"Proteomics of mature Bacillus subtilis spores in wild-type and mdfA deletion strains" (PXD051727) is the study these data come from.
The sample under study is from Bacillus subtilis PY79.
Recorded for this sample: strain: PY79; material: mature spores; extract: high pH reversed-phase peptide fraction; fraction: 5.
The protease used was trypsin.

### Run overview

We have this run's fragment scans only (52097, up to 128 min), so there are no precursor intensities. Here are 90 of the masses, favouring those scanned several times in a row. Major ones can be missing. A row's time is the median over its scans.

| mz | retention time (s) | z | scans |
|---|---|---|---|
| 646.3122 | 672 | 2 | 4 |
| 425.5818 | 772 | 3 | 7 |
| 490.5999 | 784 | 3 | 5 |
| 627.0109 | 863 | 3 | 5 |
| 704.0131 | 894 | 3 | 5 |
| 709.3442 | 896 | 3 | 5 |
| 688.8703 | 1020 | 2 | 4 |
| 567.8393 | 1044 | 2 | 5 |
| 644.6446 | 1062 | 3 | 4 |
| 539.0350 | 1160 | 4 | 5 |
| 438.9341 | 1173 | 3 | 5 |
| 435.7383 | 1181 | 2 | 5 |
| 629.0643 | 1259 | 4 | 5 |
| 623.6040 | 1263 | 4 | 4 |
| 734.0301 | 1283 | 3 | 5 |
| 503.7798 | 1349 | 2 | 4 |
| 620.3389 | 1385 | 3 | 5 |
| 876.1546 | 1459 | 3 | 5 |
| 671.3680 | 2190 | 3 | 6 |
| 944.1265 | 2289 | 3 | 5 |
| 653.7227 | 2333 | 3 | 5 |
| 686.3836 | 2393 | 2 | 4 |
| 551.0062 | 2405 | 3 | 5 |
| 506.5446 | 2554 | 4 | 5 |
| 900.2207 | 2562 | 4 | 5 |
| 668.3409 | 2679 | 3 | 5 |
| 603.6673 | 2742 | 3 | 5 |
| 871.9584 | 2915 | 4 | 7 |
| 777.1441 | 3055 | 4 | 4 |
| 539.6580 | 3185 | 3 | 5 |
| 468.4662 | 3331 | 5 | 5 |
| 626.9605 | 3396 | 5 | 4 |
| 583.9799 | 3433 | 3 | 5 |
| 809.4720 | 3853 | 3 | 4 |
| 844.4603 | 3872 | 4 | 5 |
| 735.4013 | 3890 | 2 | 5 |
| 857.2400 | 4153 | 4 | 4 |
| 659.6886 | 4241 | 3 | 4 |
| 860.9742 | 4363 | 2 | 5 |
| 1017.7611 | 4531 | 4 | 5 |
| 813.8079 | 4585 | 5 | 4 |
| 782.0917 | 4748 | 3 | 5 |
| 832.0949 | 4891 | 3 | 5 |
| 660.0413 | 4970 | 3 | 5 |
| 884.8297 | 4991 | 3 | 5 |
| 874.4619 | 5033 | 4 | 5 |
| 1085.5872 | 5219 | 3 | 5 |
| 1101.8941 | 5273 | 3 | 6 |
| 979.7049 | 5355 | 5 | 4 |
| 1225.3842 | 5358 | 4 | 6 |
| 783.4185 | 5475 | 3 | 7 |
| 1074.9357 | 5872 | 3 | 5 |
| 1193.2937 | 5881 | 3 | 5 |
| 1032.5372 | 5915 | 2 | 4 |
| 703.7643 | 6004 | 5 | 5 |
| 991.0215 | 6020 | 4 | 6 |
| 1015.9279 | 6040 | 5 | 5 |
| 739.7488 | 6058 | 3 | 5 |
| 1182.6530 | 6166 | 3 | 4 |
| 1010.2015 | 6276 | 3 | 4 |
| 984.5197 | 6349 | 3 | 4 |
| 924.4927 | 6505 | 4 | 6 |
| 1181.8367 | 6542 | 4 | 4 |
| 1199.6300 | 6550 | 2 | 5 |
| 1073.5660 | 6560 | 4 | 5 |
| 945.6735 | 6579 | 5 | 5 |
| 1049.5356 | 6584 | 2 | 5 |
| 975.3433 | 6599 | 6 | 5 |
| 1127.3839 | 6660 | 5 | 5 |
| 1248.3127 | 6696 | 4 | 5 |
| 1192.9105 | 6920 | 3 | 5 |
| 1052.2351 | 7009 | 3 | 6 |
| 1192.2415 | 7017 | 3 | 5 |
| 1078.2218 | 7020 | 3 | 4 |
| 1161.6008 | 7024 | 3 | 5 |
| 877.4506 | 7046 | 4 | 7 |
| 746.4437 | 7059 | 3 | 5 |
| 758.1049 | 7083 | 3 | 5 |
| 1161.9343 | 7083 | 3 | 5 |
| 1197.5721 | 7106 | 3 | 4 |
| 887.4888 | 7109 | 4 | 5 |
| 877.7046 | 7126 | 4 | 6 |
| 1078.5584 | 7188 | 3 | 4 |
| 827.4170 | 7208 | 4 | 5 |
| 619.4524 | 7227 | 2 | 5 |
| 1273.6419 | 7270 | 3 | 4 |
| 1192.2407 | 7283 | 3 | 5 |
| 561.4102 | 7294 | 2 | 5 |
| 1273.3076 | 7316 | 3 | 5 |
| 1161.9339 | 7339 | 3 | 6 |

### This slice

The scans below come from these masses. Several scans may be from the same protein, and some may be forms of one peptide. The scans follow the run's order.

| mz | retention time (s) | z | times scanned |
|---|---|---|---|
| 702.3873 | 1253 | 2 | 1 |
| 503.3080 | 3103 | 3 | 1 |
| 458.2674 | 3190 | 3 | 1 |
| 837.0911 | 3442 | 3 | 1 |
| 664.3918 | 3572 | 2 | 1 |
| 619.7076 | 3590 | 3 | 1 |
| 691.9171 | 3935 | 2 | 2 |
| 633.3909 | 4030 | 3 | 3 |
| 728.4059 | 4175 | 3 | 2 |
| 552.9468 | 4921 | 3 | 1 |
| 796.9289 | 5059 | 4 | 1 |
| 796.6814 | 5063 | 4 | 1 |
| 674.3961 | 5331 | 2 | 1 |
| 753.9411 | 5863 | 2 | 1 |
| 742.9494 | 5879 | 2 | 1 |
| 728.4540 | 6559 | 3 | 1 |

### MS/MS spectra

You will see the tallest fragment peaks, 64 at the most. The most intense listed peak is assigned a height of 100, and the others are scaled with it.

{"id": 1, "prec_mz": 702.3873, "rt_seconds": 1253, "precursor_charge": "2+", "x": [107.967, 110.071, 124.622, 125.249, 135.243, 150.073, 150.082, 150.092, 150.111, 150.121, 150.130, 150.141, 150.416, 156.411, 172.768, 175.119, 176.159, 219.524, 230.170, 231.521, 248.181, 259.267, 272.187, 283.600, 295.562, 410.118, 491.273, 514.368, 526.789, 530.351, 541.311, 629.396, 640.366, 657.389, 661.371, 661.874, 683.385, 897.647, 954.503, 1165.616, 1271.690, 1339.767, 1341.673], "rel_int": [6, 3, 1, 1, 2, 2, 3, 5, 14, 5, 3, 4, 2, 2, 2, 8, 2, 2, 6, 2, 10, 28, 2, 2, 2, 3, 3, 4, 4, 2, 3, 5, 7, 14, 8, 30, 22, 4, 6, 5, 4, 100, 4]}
Putative peptide: not identified

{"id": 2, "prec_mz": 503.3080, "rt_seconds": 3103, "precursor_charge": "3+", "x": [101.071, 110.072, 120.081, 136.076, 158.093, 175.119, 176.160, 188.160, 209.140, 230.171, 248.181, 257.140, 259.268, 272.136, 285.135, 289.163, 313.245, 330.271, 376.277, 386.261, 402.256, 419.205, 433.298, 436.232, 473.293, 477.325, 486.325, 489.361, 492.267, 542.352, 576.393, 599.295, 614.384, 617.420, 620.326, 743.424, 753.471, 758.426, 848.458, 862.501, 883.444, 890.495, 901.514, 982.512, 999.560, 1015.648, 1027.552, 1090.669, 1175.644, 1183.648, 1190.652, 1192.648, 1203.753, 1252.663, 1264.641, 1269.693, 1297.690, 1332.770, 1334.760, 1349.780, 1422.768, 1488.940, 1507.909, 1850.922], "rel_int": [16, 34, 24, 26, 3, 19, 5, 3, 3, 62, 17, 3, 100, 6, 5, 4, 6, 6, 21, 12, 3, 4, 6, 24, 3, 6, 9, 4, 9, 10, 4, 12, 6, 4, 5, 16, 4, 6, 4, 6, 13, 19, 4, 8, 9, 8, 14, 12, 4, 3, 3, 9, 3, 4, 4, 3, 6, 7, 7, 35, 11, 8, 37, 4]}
Putative peptide: (tmt)-FDQLK(tmt)IER with an M+1 precursor
P(correct): 70%
Peak annotations:
101.071,Q immonium
120.081,F immonium
158.093,y1-17
175.119,y1
230.171,cleaved tag
492.267,b2
620.326,b3
1015.648,y6
1090.669,b5
1203.753,b6

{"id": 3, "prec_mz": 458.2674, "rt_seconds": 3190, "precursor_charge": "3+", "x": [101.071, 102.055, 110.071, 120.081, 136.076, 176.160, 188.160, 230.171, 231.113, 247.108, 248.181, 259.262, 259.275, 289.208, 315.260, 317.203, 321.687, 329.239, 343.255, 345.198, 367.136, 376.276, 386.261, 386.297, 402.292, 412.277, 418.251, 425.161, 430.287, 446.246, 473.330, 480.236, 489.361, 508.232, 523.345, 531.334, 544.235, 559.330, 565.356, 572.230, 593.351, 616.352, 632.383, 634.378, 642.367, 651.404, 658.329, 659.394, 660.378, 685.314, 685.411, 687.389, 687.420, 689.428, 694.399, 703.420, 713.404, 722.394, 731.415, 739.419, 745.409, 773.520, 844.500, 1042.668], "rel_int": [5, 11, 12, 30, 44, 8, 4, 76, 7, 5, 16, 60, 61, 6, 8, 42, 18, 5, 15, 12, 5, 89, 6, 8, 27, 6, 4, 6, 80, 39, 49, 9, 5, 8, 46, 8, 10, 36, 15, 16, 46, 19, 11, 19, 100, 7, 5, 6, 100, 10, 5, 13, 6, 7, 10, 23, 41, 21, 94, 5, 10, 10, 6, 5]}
Putative peptide: (tmt)-SIYEQFK(tmt)
P(correct): 99%
Peak annotations:
101.071,Q immonium
102.055,E immonium
120.081,F immonium
136.076,Y immonium
230.171,cleaved tag
289.208,a1
317.203,b1
376.276,y1
402.292,a2
412.277,b2-18
430.287,b2
523.345,y2
565.356,a3
593.351,b3
634.378,y3-17
651.404,y3
694.399,a4
722.394,b4

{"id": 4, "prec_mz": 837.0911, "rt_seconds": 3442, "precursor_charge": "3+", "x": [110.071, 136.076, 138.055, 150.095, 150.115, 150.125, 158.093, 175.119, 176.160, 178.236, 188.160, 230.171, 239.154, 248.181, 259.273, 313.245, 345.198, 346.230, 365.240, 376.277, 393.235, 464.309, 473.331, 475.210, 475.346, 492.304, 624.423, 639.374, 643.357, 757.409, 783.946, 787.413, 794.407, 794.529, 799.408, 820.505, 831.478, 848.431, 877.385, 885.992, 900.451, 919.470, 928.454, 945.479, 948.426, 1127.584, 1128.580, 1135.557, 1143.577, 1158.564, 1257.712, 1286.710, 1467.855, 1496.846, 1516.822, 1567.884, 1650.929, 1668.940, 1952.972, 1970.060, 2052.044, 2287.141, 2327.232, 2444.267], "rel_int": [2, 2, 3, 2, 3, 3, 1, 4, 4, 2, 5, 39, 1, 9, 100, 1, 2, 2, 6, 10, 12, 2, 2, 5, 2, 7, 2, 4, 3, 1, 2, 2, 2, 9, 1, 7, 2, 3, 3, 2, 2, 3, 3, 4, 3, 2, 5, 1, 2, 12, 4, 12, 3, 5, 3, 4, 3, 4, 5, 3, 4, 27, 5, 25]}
Putative peptide: (tmt)-YVFC(cam)EK(tmt)PLATTAEGC(cam)M(ox)R with an M+2 precursor
P(correct): 85%
Peak annotations:
136.076,Y immonium
158.093,y1-17
175.119,y1
230.171,cleaved tag
365.240,a1
393.235,b1
464.309,a2
475.210,y4-64
492.304,b2
639.374,b3
643.357,b6^2
783.946,b9^2
799.408,b4
877.385,y8-64
900.451,a5
928.454,b5
948.426,y9-64
1158.564,b16-17^2

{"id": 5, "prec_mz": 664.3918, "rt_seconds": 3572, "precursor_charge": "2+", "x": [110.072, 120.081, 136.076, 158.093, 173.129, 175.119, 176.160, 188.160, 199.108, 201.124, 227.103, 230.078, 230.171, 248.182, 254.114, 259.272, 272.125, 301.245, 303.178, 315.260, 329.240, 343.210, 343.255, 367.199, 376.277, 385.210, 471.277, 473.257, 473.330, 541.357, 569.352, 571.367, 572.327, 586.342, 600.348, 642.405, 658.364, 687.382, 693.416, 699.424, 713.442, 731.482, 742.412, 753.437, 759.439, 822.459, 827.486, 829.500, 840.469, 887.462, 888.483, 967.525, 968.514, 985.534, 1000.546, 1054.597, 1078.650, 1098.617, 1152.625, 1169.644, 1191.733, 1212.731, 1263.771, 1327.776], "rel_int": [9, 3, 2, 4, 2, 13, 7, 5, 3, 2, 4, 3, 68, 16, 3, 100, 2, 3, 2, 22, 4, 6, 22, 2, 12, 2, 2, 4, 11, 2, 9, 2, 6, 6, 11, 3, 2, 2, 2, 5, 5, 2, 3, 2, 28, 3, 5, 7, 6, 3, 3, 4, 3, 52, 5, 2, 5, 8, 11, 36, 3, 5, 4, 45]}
Putative peptide: (tmt)-LPEPSSISLR
P(correct): 99%
Peak annotations:
158.093,y1-17
175.119,y1
230.171,cleaved tag
254.114,int. PSS-18
272.125,int. PSS
315.260,a1
343.255,b1
385.210,int. PSSI
541.357,a3
569.352,b3
742.412,y7-17
753.437,b5
759.439,y7
822.459,b6-18
840.469,b6
888.483,y8
967.525,y9-18
968.514,y9-17
985.534,y9
1327.776,precursor

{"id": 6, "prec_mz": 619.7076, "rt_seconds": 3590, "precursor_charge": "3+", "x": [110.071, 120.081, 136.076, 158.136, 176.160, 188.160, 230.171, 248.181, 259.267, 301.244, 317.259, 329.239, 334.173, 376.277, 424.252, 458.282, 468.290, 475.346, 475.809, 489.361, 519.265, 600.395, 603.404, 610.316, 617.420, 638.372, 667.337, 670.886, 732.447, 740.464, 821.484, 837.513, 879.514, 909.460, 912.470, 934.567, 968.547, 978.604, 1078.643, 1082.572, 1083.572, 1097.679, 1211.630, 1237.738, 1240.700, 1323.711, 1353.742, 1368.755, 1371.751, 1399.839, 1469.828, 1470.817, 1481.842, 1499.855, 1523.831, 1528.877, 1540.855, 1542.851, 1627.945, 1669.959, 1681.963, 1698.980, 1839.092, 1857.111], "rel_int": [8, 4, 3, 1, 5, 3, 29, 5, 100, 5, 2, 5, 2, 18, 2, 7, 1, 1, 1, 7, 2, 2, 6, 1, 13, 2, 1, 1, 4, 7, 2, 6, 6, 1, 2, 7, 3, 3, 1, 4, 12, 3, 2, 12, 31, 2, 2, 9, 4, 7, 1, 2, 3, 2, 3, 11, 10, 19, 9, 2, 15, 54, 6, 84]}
Putative peptide: (tmt)-VEYK(tmt)FDQLK(tmt)
P(correct): 99%
Peak annotations:
120.081,F immonium
136.076,Y immonium
230.171,cleaved tag
301.244,a1
329.239,b1
376.277,y1
458.282,b2
489.361,y2
600.395,y3-17
617.420,y3
732.447,y4
879.514,y5
978.604,b4
1240.700,b6
1368.755,b7
1399.839,y7
1481.842,b8
1528.877,y8
1857.111,precursor

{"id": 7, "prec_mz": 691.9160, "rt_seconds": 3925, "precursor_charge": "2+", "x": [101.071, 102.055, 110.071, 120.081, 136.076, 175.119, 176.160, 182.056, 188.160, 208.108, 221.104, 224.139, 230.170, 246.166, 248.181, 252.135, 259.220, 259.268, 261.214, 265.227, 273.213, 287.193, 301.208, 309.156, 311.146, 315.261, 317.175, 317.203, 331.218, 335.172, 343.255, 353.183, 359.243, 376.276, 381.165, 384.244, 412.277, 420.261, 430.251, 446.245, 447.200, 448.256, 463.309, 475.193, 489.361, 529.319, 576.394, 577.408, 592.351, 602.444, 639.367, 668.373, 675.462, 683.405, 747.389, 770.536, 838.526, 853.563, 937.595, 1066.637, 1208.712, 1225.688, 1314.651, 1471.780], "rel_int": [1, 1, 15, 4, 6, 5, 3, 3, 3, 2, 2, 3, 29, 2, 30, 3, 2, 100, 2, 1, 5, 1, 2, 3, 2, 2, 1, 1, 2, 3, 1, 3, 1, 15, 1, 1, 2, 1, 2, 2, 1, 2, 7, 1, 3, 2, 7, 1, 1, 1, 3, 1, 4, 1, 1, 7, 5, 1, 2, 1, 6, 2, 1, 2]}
Putative peptide: no confident match

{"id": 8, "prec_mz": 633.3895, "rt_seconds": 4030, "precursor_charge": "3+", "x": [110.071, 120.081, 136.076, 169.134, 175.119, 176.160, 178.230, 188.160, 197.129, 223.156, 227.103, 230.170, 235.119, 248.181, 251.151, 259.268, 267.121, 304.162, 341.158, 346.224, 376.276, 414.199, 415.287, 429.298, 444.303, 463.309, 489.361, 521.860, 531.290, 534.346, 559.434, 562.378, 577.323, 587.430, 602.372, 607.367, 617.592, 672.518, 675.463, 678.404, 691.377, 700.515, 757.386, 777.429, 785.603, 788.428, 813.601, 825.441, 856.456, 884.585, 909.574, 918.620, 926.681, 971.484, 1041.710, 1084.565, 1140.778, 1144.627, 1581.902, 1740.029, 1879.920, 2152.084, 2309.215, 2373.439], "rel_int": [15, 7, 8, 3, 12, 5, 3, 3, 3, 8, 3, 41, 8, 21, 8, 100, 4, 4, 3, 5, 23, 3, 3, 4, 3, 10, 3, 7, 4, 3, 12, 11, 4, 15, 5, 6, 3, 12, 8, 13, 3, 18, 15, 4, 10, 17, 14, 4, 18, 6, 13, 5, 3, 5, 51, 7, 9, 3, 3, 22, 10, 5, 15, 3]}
Putative peptide: (tmt)-K(tmt)LIIDVPEENLR with an M+1 precursor
P(correct): 99%
Peak annotations:
175.119,y1
230.170,cleaved tag
531.290,y4
559.434,a1
562.378,b6-17^2
587.430,b1
672.518,a2
700.515,b2
757.386,y6
785.603,a3
813.601,b3
856.456,y7
926.681,b4
971.484,y8
1041.710,b5
1084.565,y9
1140.778,b6

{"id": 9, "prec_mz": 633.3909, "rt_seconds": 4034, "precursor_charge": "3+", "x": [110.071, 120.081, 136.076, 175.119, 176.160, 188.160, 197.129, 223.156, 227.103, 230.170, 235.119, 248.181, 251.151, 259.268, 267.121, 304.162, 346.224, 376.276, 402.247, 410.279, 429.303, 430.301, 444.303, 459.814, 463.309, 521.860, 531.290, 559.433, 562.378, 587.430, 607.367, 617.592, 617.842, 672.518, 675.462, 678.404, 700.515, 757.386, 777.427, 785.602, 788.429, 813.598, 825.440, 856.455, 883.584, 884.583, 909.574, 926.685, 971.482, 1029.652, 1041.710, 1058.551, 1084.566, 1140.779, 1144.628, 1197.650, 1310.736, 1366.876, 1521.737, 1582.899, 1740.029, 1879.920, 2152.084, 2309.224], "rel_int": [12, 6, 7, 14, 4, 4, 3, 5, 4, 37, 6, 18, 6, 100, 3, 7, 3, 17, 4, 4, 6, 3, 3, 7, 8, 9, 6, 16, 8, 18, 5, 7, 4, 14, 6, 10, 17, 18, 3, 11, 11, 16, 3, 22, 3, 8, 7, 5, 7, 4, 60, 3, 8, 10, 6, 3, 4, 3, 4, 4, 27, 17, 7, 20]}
Putative peptide: (tmt)-K(tmt)LIIDVPEENLR with an M+1 precursor
P(correct): 99%
Peak annotations:
175.119,y1
230.170,cleaved tag
402.247,y3
531.290,y4
559.433,a1
562.378,b6-17^2
587.430,b1
672.518,a2
700.515,b2
757.386,y6
785.602,a3
813.598,b3
856.455,y7
926.685,b4
971.482,y8
1041.710,b5
1084.566,y9
1140.779,b6
1197.650,y10
1310.736,y11
1366.876,b8

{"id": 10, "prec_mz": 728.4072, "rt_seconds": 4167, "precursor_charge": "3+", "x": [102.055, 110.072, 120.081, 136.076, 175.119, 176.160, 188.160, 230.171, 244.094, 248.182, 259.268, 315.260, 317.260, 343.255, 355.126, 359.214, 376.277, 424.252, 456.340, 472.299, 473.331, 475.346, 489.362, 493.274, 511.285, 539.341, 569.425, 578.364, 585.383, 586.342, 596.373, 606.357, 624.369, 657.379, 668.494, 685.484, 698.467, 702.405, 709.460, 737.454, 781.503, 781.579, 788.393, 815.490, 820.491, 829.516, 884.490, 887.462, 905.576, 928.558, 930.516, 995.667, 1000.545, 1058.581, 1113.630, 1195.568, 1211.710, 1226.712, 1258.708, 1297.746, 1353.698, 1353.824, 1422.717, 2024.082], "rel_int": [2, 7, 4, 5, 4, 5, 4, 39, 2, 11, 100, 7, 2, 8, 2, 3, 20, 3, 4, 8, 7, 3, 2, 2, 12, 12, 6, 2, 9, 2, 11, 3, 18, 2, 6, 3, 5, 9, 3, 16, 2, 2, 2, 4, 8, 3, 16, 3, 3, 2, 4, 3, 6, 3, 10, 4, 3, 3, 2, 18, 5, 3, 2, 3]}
Putative peptide: (tmt)-GHSILM(ox)IQQDLYYK(tmt)
P(correct): 90%
Peak annotations:
110.072,H immonium
136.076,Y immonium
230.171,cleaved tag
376.277,y1
424.252,b2
493.274,b3-18
511.285,b3
539.341,y2
596.373,a4
606.357,b4-18
624.369,b4
702.405,y3
709.460,a5
737.454,b5
815.490,y4
820.491,b6-64
884.490,b6
930.516,y5
1058.581,y6

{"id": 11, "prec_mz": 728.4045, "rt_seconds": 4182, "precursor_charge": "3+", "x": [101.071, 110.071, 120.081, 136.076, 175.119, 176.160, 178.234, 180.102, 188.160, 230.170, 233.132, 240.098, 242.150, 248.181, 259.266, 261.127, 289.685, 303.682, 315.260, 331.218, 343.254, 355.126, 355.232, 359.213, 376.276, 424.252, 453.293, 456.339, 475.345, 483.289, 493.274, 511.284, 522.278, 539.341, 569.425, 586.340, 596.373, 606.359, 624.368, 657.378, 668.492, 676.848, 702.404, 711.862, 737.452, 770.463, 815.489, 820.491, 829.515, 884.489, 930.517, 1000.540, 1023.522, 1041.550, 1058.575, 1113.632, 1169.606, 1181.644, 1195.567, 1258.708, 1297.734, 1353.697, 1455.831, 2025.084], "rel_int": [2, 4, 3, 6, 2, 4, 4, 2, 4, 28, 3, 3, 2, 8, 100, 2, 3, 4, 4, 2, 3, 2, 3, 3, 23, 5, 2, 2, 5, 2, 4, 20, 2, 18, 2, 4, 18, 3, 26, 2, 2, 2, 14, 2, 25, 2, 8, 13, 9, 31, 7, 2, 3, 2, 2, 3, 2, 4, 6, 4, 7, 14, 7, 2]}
The same precursor as scan 10 and at about the same time. The peaks in common include that scan's b5, b6, y1, y2, y3, y4, y5 and y6.
Putative peptide: (tmt)-GHSILM(ox)IQQDLYYK(tmt)
P(correct): 99%
Peak annotations:
101.071,Q immonium
110.071,H immonium
136.076,Y immonium
230.170,cleaved tag
233.132,int. LM(ox)-28
242.150,int. IQ
261.127,int. LM(ox)
303.682,b4-18^2
376.276,y1
424.252,b2
483.289,a3
493.274,b3-18
511.284,b3
539.341,y2
596.373,a4
606.359,b4-18
624.368,b4
702.404,y3
737.452,b5
815.489,y4
820.491,b6-64
884.489,b6
930.517,y5
1041.550,y6-17
1058.575,y6
1169.606,y7-17

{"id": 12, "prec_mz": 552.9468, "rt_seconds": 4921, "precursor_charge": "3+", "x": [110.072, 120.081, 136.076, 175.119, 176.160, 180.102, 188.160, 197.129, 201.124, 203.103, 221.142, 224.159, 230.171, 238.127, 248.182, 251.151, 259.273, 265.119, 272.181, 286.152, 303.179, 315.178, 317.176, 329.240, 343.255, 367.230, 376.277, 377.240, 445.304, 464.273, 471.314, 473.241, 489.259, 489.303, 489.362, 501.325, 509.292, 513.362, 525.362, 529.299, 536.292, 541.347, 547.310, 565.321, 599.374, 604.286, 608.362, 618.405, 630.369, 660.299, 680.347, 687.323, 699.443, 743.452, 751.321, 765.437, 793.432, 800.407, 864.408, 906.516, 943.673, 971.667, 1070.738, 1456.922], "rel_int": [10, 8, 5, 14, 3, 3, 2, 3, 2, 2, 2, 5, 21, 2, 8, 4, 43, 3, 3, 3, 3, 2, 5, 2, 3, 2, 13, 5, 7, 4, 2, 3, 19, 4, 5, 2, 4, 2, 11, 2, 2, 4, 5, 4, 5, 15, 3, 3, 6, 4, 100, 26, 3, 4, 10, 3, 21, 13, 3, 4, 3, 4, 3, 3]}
Putative peptide: (tmt)-FSTDILM(ox)DWQR
P(correct): 99%
Peak annotations:
120.081,F immonium
175.119,y1
230.171,cleaved tag
286.152,y2-17
303.179,y2
377.240,b1
464.273,b2
489.259,y3
547.310,b3-18
565.321,b3
604.286,y4
680.347,b4
687.323,y5-64
751.321,y5
765.437,a5
793.432,b5
800.407,y6-64
864.408,y6
906.516,b6

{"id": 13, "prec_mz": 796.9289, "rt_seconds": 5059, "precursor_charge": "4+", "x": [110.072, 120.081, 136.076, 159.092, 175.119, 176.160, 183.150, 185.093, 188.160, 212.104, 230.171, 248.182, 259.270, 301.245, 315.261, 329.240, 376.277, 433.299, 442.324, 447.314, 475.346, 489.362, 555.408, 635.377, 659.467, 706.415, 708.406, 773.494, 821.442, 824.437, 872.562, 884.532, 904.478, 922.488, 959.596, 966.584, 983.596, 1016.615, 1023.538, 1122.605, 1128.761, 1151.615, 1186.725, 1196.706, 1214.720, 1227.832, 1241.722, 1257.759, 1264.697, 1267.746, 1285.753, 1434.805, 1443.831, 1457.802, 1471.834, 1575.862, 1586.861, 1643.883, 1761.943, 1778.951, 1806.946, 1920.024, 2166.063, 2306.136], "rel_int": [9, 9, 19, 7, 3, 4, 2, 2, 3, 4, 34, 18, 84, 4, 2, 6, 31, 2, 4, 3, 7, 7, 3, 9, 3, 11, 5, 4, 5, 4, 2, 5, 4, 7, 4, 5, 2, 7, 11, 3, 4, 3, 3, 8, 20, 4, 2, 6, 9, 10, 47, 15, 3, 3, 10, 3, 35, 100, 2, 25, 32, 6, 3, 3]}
Putative peptide: (tmt)-K(tmt)GEVSGPTAWDGYIAAVTTDAC(cam)VK(tmt) with an M+1 precursor
P(correct): 99%
Peak annotations:
136.076,Y immonium
159.092,W immonium
230.171,cleaved tag
376.277,y1
475.346,y2
635.377,y3
706.415,y4
773.494,b3
821.442,y5
872.562,b4
904.478,y6-18
922.488,y6
959.596,b5
1016.615,b6
1023.538,y7
1122.605,y8
1186.725,a8
1196.706,b8-18
1214.720,b8
1257.759,a9
1267.746,b9-18
1285.753,b9
1443.831,a10
1471.834,b10
1586.861,b11
1643.883,b12
1778.951,a13
1806.946,b13
1920.024,b14

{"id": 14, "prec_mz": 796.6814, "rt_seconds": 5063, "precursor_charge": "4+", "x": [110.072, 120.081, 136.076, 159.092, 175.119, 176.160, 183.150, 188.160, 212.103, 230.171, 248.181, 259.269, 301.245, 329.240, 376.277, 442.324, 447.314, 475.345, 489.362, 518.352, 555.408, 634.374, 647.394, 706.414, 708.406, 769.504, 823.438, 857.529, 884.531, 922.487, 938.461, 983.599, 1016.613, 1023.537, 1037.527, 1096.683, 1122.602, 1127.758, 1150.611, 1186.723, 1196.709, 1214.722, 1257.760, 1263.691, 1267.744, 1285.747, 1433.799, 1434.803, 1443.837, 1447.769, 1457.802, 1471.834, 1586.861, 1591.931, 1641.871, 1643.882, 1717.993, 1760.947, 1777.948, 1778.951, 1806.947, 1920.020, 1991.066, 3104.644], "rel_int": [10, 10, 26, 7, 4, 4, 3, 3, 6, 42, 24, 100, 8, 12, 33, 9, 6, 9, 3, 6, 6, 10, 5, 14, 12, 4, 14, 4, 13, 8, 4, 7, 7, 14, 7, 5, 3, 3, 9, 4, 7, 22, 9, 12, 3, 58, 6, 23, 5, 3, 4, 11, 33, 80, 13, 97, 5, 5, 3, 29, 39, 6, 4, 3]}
Putative peptide: (tmt)-K(tmt)GEVSGPTAWDGYIAAVTTDAC(cam)VK(tmt)
P(correct): 99%
Peak annotations:
136.076,Y immonium
159.092,W immonium
230.171,cleaved tag
376.277,y1
475.345,y2
634.374,b9-18^2
706.414,y4
922.487,y6
1016.613,b6
1023.537,y7
1122.602,y8
1186.723,a8
1196.709,b8-18
1214.722,b8
1257.760,a9
1267.744,b9-18
1285.747,b9
1443.837,a10
1471.834,b10
1586.861,b11
1643.882,b12
1778.951,a13
1806.947,b13
1920.020,b14
1991.066,b15

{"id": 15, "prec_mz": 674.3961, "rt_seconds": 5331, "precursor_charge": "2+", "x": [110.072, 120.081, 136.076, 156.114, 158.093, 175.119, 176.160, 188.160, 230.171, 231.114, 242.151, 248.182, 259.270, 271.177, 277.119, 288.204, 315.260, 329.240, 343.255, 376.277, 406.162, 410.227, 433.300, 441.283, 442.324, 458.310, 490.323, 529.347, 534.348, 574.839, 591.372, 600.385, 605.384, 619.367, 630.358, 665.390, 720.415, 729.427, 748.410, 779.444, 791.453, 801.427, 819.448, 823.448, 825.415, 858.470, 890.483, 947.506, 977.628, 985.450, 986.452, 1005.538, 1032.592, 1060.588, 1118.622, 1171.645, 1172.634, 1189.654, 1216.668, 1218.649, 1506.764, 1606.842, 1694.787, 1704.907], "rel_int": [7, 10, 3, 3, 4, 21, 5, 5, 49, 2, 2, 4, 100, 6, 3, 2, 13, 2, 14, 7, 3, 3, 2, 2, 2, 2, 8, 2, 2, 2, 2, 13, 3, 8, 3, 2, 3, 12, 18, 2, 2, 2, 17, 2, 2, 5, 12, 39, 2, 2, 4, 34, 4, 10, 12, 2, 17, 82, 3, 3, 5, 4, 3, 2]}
Putative peptide: (tmt)-IFEEAAGLLR
P(correct): 99%
Peak annotations:
120.081,F immonium
158.093,y1-17
175.119,y1
230.171,cleaved tag
242.151,int. AGL
271.177,y2-17
277.119,int. FE
288.204,y2
315.260,a1
343.255,b1
406.162,int. FEE
441.283,y4-17
458.310,y4
490.323,b2
529.347,y5
591.372,a3
600.385,y6
619.367,b3
665.390,precursor-18^2
720.415,a4
729.427,y7
748.410,b4
791.453,a5
819.448,b5
858.470,y8
890.483,b6
947.506,b7
1005.538,y9
1032.592,a8
1060.588,b8

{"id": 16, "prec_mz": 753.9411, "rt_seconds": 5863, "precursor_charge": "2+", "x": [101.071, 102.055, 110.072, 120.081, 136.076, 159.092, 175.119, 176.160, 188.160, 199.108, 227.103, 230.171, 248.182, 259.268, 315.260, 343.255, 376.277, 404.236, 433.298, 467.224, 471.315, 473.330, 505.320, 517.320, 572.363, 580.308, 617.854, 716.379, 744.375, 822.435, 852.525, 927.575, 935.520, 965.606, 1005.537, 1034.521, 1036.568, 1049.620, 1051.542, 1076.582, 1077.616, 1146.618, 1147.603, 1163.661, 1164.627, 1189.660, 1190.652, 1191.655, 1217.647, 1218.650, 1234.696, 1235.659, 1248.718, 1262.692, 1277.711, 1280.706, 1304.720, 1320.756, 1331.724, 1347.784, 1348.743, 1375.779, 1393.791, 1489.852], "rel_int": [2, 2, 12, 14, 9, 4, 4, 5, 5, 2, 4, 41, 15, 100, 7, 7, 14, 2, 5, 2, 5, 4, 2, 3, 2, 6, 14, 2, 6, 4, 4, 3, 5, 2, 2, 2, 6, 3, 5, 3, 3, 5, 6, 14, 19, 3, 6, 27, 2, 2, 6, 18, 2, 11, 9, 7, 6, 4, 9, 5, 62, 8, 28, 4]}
Putative peptide: no reliable match

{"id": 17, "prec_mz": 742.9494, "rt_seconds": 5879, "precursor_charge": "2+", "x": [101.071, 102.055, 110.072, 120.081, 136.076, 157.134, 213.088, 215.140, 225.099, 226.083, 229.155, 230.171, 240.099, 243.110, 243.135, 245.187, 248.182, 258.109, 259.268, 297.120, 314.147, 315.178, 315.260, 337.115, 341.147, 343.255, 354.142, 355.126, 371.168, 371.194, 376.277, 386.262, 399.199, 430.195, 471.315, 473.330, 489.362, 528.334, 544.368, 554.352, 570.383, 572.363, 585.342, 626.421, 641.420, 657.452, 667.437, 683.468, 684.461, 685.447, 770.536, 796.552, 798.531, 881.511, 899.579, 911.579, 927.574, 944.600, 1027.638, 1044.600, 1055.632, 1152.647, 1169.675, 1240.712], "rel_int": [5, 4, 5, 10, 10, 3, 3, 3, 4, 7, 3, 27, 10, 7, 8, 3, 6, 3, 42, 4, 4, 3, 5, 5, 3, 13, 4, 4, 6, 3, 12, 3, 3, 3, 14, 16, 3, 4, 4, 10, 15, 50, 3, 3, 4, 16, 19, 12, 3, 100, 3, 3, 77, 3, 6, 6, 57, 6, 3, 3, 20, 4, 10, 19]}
Putative peptide: (tmt)-IQTILEQNAIL
P(correct): 99%
Peak annotations:
101.071,Q immonium
102.055,E immonium
215.140,int. TI
230.171,cleaved tag
240.099,int. EQ-18
243.110,int. QN
243.135,int. LE
245.187,y2
258.109,int. EQ
314.147,int. QNA
315.260,a1
343.255,b1
371.194,int. LEQ
471.315,b2
544.368,a3
554.352,b3-18
572.363,b3
657.452,a4
667.437,b4-18
685.447,b4
770.536,a5
798.531,b5
899.579,a6
927.574,b6
1027.638,a7
1055.632,b7
1152.647,b8-17
1169.675,b8
1240.712,b9

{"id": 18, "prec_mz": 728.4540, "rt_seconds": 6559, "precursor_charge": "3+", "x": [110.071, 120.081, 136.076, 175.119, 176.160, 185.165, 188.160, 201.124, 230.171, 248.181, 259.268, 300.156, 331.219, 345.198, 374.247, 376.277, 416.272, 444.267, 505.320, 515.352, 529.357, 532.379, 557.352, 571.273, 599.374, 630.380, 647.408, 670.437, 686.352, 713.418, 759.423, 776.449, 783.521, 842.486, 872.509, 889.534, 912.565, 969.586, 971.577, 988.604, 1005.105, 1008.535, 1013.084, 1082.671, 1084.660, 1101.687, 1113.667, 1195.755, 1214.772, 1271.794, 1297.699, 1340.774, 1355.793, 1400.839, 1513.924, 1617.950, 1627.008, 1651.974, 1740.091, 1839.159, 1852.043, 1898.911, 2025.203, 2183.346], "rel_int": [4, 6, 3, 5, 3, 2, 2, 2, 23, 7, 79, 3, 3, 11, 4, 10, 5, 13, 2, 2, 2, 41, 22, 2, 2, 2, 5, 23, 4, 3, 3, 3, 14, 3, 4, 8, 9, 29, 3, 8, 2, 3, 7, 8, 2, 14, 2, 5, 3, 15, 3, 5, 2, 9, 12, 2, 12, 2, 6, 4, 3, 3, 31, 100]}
Putative peptide: (tmt)-DVIILEGILVLEDK(tmt)R
P(correct): 99%
Peak annotations:
175.119,y1
230.171,cleaved tag
300.156,int. LEG
345.198,b1
416.272,a2
444.267,b2
515.352,y2-17
529.357,a3
532.379,y2
557.352,b3
599.374,y8-17^2
630.380,y3-17
647.408,y3
670.437,b4
759.423,y4-17
776.449,y4
783.521,b5
872.509,y5-17
889.534,y5
912.565,b6
969.586,b7
971.577,y6-17
988.604,y6
1082.671,b8
1084.660,y7-17
1101.687,y7
1195.755,b9
1214.772,y8
1271.794,y9
1400.839,y10
1513.924,y11
1627.008,y12
1651.974,b13
1740.091,y13
1839.159,y14
2183.346,precursor

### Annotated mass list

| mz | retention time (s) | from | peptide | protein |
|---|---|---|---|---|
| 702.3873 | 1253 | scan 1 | no label | - |
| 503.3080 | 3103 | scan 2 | (tmt)-FDQLK(tmt)IER with an M+1 precursor (uncertain) | gerPC, if the peptide is right |
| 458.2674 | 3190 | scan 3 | (tmt)-SIYEQFK(tmt) | udk |
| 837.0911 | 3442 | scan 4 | (tmt)-YVFC(cam)EK(tmt)PLATTAEGC(cam)M(ox)R with an M+2 precursor | iolG |
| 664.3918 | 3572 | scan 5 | (tmt)-LPEPSSISLR | iolG |
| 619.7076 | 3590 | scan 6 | (tmt)-VEYK(tmt)FDQLK(tmt) | gerPC |
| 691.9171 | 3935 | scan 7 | no label | - |
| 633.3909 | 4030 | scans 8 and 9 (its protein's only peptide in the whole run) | (tmt)-K(tmt)LIIDVPEENLR with an M+1 precursor | hisG (rests on one peptide) |
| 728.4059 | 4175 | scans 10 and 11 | (tmt)-GHSILM(ox)IQQDLYYK(tmt) | udk |
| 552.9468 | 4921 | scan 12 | (tmt)-FSTDILM(ox)DWQR | iolG |
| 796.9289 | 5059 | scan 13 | (tmt)-K(tmt)GEVSGPTAWDGYIAAVTTDAC(cam)VK(tmt) with an M+1 precursor | iolG |
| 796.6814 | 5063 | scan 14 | (tmt)-K(tmt)GEVSGPTAWDGYIAAVTTDAC(cam)VK(tmt) | iolG |
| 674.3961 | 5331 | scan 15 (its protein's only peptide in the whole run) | (tmt)-IFEEAAGLLR | hisG (rests on one peptide) |
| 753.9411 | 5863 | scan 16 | no label | - |
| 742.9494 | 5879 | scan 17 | (tmt)-IQTILEQNAIL | udk |
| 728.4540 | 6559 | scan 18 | (tmt)-DVIILEGILVLEDK(tmt)R | udk |

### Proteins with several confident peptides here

- Scans 3, 10, 11, 17 and 18: 4 peptides of Uridine kinase (udk, O32033). These scans cover residues 24-44, 106-120 and 201-211 of its 211 residues.
- Scans 4, 5, 12, 13 and 14: 4 peptides of Inositol 2-dehydrogenase/D-chiro-inositol 3-dehydrogenase (iolG, P26935). These scans cover residues 92-108, 250-259, 264-274 and 294-317 of its 344 residues.
- Scans 8, 9 and 15: 2 peptides of ATP phosphoribosyltransferase (hisG, O34520). These scans cover residues 14-23 and 38-49 of its 213 residues.